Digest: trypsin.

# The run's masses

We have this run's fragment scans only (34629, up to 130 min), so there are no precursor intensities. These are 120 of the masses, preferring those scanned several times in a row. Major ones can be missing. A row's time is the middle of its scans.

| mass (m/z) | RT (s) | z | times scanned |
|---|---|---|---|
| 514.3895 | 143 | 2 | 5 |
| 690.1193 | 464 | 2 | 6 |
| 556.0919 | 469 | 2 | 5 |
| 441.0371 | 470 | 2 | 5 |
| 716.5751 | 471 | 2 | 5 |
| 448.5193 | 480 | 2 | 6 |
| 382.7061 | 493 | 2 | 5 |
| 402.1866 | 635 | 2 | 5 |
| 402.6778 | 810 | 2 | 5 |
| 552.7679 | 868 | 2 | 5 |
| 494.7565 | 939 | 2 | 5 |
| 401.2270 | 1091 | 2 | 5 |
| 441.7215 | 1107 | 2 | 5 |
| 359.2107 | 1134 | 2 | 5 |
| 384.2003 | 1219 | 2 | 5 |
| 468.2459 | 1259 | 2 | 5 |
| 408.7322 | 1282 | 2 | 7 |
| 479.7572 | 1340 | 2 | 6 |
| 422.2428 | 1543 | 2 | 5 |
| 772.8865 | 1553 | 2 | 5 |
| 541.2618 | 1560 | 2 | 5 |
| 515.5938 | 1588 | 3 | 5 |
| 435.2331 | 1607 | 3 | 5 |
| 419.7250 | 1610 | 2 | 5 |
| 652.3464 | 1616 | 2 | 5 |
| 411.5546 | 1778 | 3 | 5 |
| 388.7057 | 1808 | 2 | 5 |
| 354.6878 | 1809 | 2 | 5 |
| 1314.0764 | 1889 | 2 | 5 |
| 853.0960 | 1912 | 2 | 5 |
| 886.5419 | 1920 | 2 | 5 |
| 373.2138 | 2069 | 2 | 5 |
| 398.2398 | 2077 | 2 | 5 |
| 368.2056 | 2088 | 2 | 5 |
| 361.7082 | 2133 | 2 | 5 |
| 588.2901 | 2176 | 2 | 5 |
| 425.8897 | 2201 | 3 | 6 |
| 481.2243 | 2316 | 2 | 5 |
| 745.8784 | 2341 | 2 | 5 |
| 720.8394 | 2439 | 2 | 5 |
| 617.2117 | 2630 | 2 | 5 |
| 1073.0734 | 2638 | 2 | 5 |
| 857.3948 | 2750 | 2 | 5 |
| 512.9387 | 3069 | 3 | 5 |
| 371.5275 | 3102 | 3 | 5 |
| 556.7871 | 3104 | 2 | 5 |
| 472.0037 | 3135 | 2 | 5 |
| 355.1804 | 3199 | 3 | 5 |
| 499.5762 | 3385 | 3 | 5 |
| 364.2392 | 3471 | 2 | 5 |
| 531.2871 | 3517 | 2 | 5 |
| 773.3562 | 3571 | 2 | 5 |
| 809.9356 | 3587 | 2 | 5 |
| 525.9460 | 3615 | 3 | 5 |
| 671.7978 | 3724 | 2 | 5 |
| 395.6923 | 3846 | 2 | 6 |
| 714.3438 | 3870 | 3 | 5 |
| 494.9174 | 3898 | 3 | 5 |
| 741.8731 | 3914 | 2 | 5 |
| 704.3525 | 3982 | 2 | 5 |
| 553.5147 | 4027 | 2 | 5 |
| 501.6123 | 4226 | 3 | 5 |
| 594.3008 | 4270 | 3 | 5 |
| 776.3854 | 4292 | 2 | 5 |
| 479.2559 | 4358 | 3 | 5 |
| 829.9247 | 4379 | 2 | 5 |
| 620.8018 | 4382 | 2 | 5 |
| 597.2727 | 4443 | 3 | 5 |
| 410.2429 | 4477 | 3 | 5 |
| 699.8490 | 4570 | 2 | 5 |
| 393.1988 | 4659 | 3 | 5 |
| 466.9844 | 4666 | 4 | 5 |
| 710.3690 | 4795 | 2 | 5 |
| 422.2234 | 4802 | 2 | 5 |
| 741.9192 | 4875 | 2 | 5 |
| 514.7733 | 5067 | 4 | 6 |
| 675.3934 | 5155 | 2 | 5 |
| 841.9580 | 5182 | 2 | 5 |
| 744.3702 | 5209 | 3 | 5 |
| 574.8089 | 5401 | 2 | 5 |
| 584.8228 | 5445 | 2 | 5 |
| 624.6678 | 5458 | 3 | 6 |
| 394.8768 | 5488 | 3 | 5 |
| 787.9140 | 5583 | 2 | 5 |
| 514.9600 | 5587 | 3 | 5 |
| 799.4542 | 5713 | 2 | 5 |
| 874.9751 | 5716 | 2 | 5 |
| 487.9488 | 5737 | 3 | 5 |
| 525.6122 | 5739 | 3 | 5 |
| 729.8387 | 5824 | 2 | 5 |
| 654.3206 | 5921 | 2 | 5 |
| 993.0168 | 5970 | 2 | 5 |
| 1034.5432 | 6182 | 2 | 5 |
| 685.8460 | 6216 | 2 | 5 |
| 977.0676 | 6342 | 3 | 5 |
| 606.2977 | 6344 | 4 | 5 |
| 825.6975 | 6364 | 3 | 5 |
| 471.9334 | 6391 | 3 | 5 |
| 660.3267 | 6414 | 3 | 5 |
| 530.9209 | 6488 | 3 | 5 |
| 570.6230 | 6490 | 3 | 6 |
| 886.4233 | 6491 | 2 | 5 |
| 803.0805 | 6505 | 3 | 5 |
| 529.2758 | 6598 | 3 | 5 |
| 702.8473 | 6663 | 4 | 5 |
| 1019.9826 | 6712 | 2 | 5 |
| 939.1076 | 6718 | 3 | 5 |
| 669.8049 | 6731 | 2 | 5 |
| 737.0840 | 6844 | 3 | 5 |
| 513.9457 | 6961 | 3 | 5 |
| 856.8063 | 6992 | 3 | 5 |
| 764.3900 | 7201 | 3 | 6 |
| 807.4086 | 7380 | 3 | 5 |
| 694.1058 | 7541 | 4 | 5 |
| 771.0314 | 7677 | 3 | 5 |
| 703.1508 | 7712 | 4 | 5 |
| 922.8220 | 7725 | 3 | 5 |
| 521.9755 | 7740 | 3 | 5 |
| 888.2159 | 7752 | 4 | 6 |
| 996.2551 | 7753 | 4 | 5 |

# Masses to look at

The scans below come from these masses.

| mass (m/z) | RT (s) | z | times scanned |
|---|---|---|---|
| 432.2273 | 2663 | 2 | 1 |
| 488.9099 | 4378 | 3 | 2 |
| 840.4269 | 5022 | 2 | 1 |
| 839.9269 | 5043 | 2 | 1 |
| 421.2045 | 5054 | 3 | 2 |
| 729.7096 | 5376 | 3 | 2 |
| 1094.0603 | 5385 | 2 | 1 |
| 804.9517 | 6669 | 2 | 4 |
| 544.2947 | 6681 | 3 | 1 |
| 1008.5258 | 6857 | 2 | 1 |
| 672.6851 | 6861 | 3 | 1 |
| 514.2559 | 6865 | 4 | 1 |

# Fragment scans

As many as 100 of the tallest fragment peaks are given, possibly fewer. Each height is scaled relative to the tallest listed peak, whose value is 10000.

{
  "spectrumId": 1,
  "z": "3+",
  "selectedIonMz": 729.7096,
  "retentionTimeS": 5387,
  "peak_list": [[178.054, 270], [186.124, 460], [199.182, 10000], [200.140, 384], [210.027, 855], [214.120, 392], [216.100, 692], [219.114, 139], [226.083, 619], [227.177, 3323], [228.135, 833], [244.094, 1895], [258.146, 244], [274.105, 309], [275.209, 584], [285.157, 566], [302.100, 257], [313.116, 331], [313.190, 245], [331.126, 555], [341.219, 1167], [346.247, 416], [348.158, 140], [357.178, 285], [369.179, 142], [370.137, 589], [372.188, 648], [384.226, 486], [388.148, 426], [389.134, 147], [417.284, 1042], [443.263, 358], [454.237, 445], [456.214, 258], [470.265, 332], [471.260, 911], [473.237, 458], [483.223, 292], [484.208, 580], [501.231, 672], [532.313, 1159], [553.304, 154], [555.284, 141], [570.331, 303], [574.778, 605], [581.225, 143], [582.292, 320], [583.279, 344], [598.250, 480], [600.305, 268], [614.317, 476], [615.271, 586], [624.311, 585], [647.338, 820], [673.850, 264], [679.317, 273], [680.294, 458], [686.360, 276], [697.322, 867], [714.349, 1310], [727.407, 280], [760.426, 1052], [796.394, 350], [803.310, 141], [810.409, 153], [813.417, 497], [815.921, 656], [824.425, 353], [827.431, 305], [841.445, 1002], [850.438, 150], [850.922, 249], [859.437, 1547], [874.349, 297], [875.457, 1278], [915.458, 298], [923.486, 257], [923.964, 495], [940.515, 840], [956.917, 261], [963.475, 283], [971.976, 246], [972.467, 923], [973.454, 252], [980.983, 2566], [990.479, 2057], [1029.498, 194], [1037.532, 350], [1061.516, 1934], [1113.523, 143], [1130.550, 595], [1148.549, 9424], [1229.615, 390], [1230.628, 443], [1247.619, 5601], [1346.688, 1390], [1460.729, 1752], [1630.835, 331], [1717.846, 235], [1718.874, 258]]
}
Top candidate: IINESGLNVVSADDLDDAAKK
Est. probability: 0.99
Fragment assignments: int(NV-CO) (186.124); a2 (199.182); int(AK) (200.140); int(NV) (214.120); int(NE-CO) (216.100); int(NE-H2O) (226.083); b2 (227.177); int(IN) (228.135); int(NE) (244.094); y5-NH3²⁺ (258.146); int(ESG) (274.105); y2 (275.209); int(GLN) (285.157); int(ADD) (302.100); int(NES-H2O) (313.116); int(NVV) (313.190); int(NES) (331.126); b3 (341.219); y3 (346.247); int(INE) (357.178); int(SGLN) (372.188); int(GLNV) (384.226); int(NESG) (388.148); int(SADD) (389.134); y4 (417.284); b4 (470.265); y5 (532.313); y11²⁺ (574.778); b6 (614.317); y12²⁺ (624.311); y6 (647.338); y13²⁺ (673.850); b7 (727.407); y7 (760.426); y16²⁺ (815.921); b8-NH3 (824.425); b8 (841.445); y17-H2O²⁺ (850.438); y17-NH3²⁺ (850.922); y17²⁺ (859.437); y8 (875.457); b9-NH3 (923.486); y18²⁺ (923.964); b9 (940.515); y19-H2O²⁺ (971.976); y9-H2O (972.467); y9-NH3 (973.454); y19²⁺ (980.983); y9 (990.479); y20²⁺ (1037.532); y10 (1061.516); y11 (1148.549); y12-H2O (1229.615); y12-H2O isotope (1230.628); y12 (1247.619); y13 (1346.688); y14 (1460.729); y16 (1630.835)

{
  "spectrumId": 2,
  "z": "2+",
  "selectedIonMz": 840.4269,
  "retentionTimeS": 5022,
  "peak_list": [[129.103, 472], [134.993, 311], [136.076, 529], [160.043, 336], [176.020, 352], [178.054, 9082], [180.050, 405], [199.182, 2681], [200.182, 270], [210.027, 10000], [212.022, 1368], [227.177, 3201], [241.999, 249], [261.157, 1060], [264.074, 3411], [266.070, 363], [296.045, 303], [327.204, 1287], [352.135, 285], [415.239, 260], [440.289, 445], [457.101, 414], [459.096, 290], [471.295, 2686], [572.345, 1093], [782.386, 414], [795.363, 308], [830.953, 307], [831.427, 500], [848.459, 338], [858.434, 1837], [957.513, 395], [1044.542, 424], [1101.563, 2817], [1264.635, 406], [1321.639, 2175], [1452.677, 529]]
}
Top candidate: ILMGYGSVGNDTPINK selected as M+1
Est. probability: 0.99
Fragment assignments: y1-H2O (129.103); immonium Y (136.076); a2 (199.182); b2 (227.177); y2 (261.157); int(MGY) (352.135); b4 (415.239); y4 (471.295); y5 (572.345); precursor-NH3²⁺ (831.427); y8 (858.434); y9 (957.513); y10 (1044.542); y11 (1101.563); y12 (1264.635); y13 (1321.639); y14 (1452.677)

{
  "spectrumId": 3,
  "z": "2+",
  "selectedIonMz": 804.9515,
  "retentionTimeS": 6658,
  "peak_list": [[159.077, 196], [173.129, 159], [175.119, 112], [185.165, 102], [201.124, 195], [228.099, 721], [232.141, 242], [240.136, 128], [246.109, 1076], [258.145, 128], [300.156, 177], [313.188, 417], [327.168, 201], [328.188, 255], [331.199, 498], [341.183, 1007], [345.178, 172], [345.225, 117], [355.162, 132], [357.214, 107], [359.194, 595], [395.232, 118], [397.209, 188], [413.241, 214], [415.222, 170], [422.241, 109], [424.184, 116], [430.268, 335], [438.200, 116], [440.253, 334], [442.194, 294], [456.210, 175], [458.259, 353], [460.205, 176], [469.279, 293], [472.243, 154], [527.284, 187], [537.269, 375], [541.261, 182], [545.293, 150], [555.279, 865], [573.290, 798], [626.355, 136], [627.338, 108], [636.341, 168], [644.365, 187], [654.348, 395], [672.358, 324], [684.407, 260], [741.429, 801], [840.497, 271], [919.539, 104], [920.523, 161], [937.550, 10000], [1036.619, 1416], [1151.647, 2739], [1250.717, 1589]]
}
Top candidate: TGSIVDVPVGPELLGR
Est. probability: 0.99
Fragment assignments: b2 (159.077); int(SI-CO) (173.129); y1 (175.119); int(SI) (201.124); b3-H2O (228.099); y2 (232.141); int(GSI-H2O) (240.136); b3 (246.109); int(GSI) (258.145); int(IVD) (328.188); a4 (331.199); b4-H2O (341.183); y3 (345.225); int(GSIV) (357.214); b4 (359.194); int(GPEL) (397.209); int(ELLG) (413.241); int(SIVD) (415.222); a5 (430.268); b5-H2O (440.253); b5 (458.259); y9²⁺ (469.279); a6 (545.293); b6-H2O (555.279); b6 (573.290); a7 (644.365); b7-H2O (654.348); b7 (672.358); y6 (684.407); y7 (741.429); y8 (840.497); y9-H2O (919.539); y9-NH3 (920.523); y9 (937.550); y10 (1036.619); y11 (1151.647); y12 (1250.717)

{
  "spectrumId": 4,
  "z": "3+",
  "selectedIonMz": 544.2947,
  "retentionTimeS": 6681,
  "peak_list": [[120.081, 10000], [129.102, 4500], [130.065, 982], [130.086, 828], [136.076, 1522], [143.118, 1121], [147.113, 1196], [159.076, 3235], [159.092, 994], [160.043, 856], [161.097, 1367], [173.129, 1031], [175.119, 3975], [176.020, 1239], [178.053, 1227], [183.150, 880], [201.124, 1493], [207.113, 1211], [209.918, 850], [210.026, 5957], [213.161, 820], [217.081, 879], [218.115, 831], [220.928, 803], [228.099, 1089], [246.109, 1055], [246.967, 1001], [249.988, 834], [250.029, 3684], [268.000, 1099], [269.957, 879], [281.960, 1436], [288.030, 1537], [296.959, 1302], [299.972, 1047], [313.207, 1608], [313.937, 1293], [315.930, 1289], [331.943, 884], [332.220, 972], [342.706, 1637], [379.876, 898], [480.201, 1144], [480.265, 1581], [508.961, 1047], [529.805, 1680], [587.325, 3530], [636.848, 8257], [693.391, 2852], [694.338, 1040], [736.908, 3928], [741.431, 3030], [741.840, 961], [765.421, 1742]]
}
Relative to scan 3, this peptide measures about 21.97 Da heavier. The peaks in common include that scan's b2, b3, y1 and y7. Moved by the same mass: that scan's b7 to 694.338.
Top candidate: TGSIVDVPVGPELLGR and a sodium ion in place of a proton (+21.982 Da), position not fixed by the fragments
Est. probability: 0.90
Fragment assignments: b2 (159.076); y1 (175.119); a3 (218.115); b3-H2O (228.099); b3 (246.109); y6²⁺ (342.706); y12²⁺ (636.848); y13²⁺ (693.391); b7 (694.338); y14²⁺ (736.908); y7 (741.431); y15²⁺ (765.421)

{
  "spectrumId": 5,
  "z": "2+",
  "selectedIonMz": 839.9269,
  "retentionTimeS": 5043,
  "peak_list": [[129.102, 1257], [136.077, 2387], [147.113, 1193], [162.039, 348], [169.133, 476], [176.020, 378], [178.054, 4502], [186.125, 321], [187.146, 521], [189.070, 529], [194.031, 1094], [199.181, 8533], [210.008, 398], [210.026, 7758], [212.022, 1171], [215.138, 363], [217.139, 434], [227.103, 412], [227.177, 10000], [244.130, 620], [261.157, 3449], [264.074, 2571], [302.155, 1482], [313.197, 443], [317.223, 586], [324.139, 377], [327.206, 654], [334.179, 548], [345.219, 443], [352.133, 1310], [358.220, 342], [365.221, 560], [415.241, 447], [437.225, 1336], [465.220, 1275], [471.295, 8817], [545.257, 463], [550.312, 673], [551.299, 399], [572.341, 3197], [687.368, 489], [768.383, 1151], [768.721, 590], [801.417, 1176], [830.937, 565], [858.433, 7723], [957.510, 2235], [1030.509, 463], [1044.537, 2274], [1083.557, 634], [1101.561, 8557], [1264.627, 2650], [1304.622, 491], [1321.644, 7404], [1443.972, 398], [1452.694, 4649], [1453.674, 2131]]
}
Top candidate: ILMGYGSVGNDTPINK
Est. probability: 0.99
Fragment assignments: y1-H2O (129.102); immonium Y (136.077); y1 (147.113); int(MG) (189.070); a2 (199.181); b2 (227.177); y2-NH3 (244.130); y2 (261.157); int(LMG) (302.155); int(MGY) (352.133); b3 (358.220); b4 (415.241); int(LMGY) (465.220); y4 (471.295); y5 (572.341); y6 (687.368); y7 (801.417); precursor-H2O²⁺ (830.937); y8 (858.433); y9 (957.510); y10 (1044.537); y11-H2O (1083.557); y11 (1101.561); y12 (1264.627); y13-NH3 (1304.622); y13 (1321.644); y14 (1452.694)

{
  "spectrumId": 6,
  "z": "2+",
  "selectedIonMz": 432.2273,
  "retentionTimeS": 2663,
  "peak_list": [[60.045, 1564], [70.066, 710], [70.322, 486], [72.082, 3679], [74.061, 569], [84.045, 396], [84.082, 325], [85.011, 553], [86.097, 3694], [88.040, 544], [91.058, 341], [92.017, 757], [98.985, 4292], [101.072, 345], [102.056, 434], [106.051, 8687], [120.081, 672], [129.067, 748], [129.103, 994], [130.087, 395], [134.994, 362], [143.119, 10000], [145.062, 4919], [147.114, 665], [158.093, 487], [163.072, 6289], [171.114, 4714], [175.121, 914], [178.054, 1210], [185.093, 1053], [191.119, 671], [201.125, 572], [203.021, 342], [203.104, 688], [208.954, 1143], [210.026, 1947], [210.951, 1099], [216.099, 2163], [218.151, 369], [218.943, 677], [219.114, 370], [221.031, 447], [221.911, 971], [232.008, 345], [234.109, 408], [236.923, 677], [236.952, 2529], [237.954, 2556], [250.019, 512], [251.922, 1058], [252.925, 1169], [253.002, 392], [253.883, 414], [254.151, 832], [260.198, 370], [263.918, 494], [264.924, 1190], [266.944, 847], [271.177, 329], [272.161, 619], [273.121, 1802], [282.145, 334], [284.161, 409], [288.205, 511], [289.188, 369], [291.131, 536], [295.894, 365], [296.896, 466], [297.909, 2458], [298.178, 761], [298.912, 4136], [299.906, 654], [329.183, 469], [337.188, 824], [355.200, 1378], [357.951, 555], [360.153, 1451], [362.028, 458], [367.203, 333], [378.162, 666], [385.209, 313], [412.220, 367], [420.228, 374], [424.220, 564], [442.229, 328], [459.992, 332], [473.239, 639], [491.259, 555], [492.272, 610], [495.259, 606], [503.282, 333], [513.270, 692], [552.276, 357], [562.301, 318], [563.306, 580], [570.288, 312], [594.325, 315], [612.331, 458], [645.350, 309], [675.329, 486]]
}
Top candidate: AVTTLSGAGS
Est. probability: 0.99
Fragment assignments: immonium S (60.045); immonium V (72.082); immonium T (74.061); immonium L/I (86.097); y1-H2O (88.040); int(GA-CO) (101.072); y1 (106.051); int(GA) (129.067); a2 (143.119); y2-H2O (145.062); y2 (163.072); b2 (171.114); int(TT-H2O) (185.093); int(VT) (201.125); int(TT) (203.104); y3-H2O (216.099); y3 (234.109); b3-H2O (254.151); b3 (272.161); y4-H2O (273.121); y4 (291.131); int(LSGA) (329.183); b4-H2O (355.200); y5-H2O (360.153); y5 (378.162); y6-H2O (473.239); y8-H2O (675.329)

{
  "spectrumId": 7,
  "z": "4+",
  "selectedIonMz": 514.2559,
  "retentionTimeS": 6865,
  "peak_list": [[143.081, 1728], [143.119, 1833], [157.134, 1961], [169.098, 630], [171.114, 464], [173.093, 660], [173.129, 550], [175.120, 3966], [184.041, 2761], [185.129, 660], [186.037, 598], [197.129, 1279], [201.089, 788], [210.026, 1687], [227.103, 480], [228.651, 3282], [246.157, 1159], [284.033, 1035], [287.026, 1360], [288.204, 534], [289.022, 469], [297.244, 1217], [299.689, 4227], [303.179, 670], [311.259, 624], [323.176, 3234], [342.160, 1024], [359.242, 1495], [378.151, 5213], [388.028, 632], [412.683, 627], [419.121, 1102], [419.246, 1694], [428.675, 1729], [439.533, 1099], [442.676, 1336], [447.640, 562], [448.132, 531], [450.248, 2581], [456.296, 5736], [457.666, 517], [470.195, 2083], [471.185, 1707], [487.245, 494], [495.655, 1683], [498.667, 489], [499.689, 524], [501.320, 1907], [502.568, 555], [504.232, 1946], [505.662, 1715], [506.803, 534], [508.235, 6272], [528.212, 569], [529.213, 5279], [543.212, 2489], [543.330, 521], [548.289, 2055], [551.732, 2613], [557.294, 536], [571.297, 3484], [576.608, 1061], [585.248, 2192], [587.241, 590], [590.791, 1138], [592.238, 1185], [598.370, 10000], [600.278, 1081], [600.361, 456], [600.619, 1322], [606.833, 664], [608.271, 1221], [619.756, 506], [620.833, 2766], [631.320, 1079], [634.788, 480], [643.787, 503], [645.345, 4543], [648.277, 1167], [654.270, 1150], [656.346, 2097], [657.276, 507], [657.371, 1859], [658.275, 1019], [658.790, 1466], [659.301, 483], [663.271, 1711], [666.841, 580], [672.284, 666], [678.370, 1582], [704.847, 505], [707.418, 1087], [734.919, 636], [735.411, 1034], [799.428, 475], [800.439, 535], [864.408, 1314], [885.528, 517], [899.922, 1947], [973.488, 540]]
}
Top candidate: AAIAGFDEVAADSSIPNVIR, carrying a potassium ion in place of a proton (+37.956 Da) at an undetermined site
Est. probability: 0.90
Fragment assignments: b2 (143.081); y1 (175.120); y2 (288.204); y5²⁺ (299.689); y4 (501.320); y11²⁺ (590.791); y5 (598.370); y12-H2O²⁺ (631.320); y13²⁺ (704.847); y16²⁺ (864.408); y8 (885.528); y17²⁺ (899.922)

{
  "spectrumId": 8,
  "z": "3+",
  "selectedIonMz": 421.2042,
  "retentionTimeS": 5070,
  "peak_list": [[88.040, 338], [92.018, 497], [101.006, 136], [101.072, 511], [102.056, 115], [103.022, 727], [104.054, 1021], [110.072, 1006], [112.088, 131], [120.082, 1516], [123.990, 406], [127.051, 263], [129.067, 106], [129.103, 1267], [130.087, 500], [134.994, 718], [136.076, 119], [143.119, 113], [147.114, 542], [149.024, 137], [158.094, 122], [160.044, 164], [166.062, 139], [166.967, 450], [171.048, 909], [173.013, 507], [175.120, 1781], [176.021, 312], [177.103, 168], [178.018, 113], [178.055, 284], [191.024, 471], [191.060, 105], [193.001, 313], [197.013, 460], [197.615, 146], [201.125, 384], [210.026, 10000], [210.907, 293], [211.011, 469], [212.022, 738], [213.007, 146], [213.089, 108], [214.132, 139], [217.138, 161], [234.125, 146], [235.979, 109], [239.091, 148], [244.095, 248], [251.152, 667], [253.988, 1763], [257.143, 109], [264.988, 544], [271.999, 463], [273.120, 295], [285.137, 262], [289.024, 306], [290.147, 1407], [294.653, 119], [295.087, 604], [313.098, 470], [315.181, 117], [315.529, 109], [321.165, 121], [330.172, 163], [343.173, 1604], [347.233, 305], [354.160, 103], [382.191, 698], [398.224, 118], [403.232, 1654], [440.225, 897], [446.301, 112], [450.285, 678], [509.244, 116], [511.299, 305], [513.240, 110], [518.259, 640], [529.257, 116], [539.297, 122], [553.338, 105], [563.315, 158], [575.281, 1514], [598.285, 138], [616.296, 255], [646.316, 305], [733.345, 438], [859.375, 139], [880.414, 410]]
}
Top candidate: MLHFSAGDIDR
Est. probability: 0.99
Fragment assignments: immonium D (88.040); immonium M (104.054); immonium H (110.072); immonium R-NH3 (112.088); immonium F (120.082); y1-NH3 (158.094); y1 (175.120); a2 (217.138); int(AGD) (244.095); y2-NH3 (273.120); y2 (290.147); b3 (382.191); y3 (403.232); y9²⁺ (509.244); y4 (518.259); b4 (529.257); y5 (575.281); b5-H2O (598.285); b5 (616.296); y6 (646.316); y7 (733.345); b8 (859.375); y8 (880.414)

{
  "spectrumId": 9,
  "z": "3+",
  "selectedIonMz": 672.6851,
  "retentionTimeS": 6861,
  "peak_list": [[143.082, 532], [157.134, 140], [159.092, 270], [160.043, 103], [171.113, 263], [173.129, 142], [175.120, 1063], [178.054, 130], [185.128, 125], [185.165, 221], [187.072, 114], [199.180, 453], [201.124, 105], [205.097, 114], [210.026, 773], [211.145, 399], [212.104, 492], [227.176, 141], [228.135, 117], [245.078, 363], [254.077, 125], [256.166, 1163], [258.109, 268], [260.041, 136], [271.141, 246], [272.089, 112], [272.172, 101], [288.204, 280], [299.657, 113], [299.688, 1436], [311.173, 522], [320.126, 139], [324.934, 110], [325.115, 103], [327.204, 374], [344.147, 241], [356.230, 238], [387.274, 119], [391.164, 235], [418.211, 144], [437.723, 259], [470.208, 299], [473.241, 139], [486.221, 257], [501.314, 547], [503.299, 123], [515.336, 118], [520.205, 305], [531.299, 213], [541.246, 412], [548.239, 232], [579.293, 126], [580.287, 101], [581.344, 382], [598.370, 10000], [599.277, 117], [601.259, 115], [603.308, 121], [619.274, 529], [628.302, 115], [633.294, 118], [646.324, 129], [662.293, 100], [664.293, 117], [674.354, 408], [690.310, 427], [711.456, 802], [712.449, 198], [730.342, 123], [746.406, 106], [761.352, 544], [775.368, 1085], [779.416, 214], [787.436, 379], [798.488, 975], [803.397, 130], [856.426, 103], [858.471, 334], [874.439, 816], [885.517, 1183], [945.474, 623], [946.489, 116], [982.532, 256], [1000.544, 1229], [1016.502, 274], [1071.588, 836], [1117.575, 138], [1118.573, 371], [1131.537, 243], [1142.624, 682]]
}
Against scan 7, this peptide measures about 37.96 Da lighter. Recurring here: that scan's b2, y1, y2, y4, y5, y5²⁺ and y8.
Top candidate: AAIAGFDEVAADSSIPNVIR
Est. probability: 0.99
Fragment assignments: b2 (143.082); int(AI-CO) (157.134); int(VA) (171.113); int(SI-CO) (173.129); y1 (175.120); int(AI) (185.128); int(AD) (187.072); int(SI) (201.124); int(GF) (205.097); int(IP) (211.145); int(PN) (212.104); int(DE) (245.078); b3 (256.166); int(AAD) (258.109); y2 (288.204); y5²⁺ (299.688); int(PNV) (311.173); int(GFD) (320.126); b4 (327.204); int(DEV) (344.147); y6²⁺ (356.230); y3 (387.274); int(AGFD) (391.164); y4 (501.314); a6 (503.299); b6 (531.299); y5-NH3 (581.344); y5 (598.370); b7 (646.324); y6 (711.456); b8 (775.368); y7 (798.488); b9-H2O (856.426); b9 (874.439); y8 (885.517); b10 (945.474); y9-H2O (982.532); y9 (1000.544); b11 (1016.502); y10 (1071.588); b12 (1131.537); y11 (1142.624)

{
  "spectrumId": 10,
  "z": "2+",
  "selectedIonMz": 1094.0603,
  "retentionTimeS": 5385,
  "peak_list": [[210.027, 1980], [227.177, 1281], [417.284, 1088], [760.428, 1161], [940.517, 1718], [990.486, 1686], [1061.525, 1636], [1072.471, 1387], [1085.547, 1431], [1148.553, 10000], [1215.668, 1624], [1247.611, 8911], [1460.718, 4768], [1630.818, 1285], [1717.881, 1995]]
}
Same neutral mass as scan 1, at another charge and at about the same time. Shared peaks include that scan's y4, y7, y9, y10, y11, y12, y14 and y16.
Top candidate: IINESGLNVVSADDLDDAAKK
Est. probability: 0.99
Fragment assignments: b2 (227.177); y4 (417.284); y7 (760.428); b9 (940.517); y9 (990.486); y10 (1061.525); precursor-NH3²⁺ (1085.547); y11 (1148.553); y12 (1247.611); y14 (1460.718); y16 (1630.818); y17 (1717.881)

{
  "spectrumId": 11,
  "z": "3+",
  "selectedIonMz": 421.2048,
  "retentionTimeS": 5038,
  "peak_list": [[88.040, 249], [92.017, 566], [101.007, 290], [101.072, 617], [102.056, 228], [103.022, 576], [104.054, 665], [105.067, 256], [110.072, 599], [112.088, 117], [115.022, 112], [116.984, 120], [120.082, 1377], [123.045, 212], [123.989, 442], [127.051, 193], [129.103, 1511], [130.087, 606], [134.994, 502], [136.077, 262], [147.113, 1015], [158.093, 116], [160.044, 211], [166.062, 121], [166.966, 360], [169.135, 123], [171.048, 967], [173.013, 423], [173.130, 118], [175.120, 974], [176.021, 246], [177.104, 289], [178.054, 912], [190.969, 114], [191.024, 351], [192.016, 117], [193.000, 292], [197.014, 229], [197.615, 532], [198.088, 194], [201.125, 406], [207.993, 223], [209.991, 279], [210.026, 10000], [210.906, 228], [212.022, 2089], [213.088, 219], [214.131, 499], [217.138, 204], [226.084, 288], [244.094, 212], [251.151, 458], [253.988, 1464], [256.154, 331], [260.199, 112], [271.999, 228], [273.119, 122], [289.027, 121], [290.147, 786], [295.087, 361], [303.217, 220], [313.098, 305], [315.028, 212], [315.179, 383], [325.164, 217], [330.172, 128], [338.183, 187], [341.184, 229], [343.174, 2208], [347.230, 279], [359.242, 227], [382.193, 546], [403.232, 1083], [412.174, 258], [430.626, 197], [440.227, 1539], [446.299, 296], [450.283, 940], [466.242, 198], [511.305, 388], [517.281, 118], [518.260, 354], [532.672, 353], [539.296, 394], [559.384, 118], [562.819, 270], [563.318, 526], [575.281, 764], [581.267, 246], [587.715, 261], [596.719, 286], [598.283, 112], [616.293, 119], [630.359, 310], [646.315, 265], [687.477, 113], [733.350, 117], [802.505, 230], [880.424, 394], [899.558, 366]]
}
Same precursor as scan 8. The peaks in common include that scan's y1, y2, y3, y4, y5, y6, y7 and y8.
Top candidate: MLHFSAGDIDR
Est. probability: 0.99
Fragment assignments: immonium D (88.040); immonium M (104.054); immonium H (110.072); immonium R-NH3 (112.088); immonium F (120.082); y1-NH3 (158.093); y1 (175.120); a2 (217.138); y2-NH3 (273.119); y2 (290.147); b3 (382.193); y3 (403.232); y4 (518.260); y5 (575.281); b5-H2O (598.283); b5 (616.293); y6 (646.315); y7 (733.350); y8 (880.424)
Likely also present: RGEPVQDPDKIVSLK/4 at m/z 420.99, with y1 (147.113); b2 (214.131); y2 (260.199); b3 (343.174); y3 (347.230); b4 (440.227); y4 (446.299); b5 (539.296); y5 (559.384); y6 (687.477); y7 (802.505); y8 (899.558)

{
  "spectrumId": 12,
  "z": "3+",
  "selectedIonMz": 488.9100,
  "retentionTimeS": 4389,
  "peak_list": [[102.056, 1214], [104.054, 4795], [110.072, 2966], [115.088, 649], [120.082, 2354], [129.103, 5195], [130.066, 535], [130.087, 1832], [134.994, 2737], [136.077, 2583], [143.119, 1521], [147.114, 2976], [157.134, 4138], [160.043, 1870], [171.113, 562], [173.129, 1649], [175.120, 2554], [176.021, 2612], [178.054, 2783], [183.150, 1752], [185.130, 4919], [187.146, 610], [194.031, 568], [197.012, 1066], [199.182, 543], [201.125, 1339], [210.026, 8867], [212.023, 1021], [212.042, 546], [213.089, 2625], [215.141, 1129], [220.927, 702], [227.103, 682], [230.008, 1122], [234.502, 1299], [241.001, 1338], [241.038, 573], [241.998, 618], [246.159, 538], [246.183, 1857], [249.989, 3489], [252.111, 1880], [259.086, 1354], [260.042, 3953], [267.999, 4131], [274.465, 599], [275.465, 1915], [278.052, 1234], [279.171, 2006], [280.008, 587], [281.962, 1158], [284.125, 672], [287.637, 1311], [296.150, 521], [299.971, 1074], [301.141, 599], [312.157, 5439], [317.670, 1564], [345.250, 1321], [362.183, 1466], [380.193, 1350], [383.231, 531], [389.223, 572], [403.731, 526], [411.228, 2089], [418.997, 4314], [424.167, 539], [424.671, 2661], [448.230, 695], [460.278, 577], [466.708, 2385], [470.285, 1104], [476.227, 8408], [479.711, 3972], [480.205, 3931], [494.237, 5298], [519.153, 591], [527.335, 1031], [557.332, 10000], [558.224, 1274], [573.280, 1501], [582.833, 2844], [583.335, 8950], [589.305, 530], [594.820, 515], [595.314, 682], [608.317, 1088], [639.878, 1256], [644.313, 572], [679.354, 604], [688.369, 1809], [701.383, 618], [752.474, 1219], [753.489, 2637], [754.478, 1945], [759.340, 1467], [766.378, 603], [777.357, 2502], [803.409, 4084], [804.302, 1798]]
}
Top candidate: ELHNPADMPDVVK
Est. probability: 0.99
Fragment assignments: a1 (102.056); immonium M (104.054); immonium H (110.072); y1-H2O (129.103); y1-NH3 (130.087); y1 (147.114); y3²⁺ (173.129); a2 (215.141); y2 (246.183); y5²⁺ (279.171); int(PAD) (284.125); b5-NH3²⁺ (287.637); b5²⁺ (296.150); int(PDV) (312.157); y3 (345.250); b3-H2O (362.183); b3 (380.193); int(PDVV) (411.228); y4 (460.278); b4-H2O (476.227); b4 (494.237); y5 (557.332); b5-H2O (573.280); b6-H2O (644.313); y6 (688.369); b7-H2O (759.340); b7 (777.357); y7 (803.409)

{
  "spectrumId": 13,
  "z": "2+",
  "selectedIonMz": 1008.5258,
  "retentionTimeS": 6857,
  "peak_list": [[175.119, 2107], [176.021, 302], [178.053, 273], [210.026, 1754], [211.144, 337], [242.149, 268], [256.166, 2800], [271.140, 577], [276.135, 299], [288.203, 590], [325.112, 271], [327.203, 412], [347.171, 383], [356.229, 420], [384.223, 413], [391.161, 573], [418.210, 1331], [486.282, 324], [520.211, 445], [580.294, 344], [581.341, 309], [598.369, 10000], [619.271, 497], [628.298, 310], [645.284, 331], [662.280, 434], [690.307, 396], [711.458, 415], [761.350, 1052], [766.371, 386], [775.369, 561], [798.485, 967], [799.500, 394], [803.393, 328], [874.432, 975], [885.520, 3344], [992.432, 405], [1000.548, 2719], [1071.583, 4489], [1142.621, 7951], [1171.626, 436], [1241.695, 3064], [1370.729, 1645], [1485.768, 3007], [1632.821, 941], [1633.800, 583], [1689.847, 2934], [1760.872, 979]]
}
The same neutral mass as scan 9, at another charge and at about the same time. Shared peaks include scan 9's y2, y5, y6, y7, y8, y9, y10 and y11.
Top candidate: AAIAGFDEVAADSSIPNVIR
Est. probability: 0.99
Fragment assignments: y1 (175.119); int(IP) (211.144); int(IAG) (242.149); b3 (256.166); int(AGF) (276.135); y2 (288.203); b4 (327.203); a5 (356.229); b5 (384.223); int(AGFD) (391.161); y5-NH3 (581.341); y5 (598.369); y6 (711.458); b8 (775.369); y7 (798.485); b9 (874.432); y8 (885.520); y9 (1000.548); y10 (1071.583); y11 (1142.621); y12 (1241.695); y13 (1370.729); y14 (1485.768); y15 (1632.821); y16 (1689.847); y17 (1760.872)

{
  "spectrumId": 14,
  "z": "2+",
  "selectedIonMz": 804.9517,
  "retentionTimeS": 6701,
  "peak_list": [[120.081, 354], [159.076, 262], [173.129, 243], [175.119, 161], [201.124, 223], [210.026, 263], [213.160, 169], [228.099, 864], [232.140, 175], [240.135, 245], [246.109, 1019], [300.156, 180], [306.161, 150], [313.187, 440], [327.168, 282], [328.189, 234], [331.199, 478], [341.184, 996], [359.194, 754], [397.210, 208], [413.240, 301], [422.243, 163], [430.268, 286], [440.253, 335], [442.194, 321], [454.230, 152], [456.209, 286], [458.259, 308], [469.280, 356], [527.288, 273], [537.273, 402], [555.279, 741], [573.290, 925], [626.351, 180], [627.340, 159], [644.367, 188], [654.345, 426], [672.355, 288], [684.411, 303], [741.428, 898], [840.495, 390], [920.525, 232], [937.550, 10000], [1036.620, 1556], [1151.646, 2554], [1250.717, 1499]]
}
Same precursor as scan 3. Shared peaks include scan 3's y6, y7, y8, y9, y9²⁺, y10, y11 and y12.
Top candidate: TGSIVDVPVGPELLGR
Est. probability: 0.99
Fragment assignments: b2 (159.076); int(SI-CO) (173.129); y1 (175.119); int(SI) (201.124); int(IV) (213.160); b3-H2O (228.099); y2 (232.140); b3 (246.109); int(IVD) (328.189); a4 (331.199); b4-H2O (341.184); b4 (359.194); int(GPEL) (397.210); int(ELLG) (413.240); a5 (430.268); b5-H2O (440.253); b5 (458.259); y9²⁺ (469.280); b6-H2O (555.279); b6 (573.290); a7 (644.367); b7-H2O (654.345); b7 (672.355); y6 (684.411); y7 (741.428); y8 (840.495); y9-NH3 (920.525); y9 (937.550); y10 (1036.620); y11 (1151.646); y12 (1250.717)

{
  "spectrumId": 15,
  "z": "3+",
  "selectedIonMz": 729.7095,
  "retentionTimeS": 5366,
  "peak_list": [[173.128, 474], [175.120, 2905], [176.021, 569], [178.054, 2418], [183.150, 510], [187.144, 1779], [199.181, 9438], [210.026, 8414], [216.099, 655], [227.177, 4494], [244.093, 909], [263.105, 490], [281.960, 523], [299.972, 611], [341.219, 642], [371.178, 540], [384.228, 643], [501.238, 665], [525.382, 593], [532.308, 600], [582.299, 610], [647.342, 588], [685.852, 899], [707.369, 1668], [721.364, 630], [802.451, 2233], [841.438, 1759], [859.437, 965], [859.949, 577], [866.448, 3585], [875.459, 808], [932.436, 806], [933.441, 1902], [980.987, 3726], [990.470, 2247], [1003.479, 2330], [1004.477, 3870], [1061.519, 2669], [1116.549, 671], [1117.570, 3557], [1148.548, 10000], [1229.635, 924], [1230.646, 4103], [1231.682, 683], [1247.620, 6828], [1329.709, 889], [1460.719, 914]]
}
The same precursor as scan 1 and at about the same time. Recurring here: that scan's y8, y9, y10, y11, y12, y14, y17²⁺ and y19²⁺.
Top candidate: IINESGLNVVSADDLDDAAKK
Est. probability: 0.99
Fragment assignments: a2 (199.181); int(NE-CO) (216.099); b2 (227.177); int(NE) (244.093); b3 (341.219); int(GLNV) (384.228); y5 (532.308); y6 (647.342); b8 (841.438); y17²⁺ (859.437); y8 (875.459); y19²⁺ (980.987); y9 (990.470); y10 (1061.519); y11 (1148.548); y12 (1247.620); y14 (1460.719)

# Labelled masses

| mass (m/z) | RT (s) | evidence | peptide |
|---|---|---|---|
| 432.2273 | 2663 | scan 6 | AVTTLSGAGS |
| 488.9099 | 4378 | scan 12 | ELHNPADMPDVVK |
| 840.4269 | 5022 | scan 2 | ILMGYGSVGNDTPINK selected as M+1 |
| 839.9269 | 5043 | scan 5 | ILMGYGSVGNDTPINK |
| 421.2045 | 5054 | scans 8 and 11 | MLHFSAGDIDR |
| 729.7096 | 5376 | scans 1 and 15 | IINESGLNVVSADDLDDAAKK |
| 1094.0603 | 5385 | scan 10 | IINESGLNVVSADDLDDAAKK |
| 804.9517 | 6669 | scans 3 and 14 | TGSIVDVPVGPELLGR |
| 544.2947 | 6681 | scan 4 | TGSIVDVPVGPELLGR and a sodium ion in place of a proton (+21.982 Da), position not fixed by the fragments |
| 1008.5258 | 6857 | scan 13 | AAIAGFDEVAADSSIPNVIR |
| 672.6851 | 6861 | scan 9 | AAIAGFDEVAADSSIPNVIR |
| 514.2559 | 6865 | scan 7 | AAIAGFDEVAADSSIPNVIR and a potassium ion in place of a proton (+37.956 Da), position not fixed by the fragments |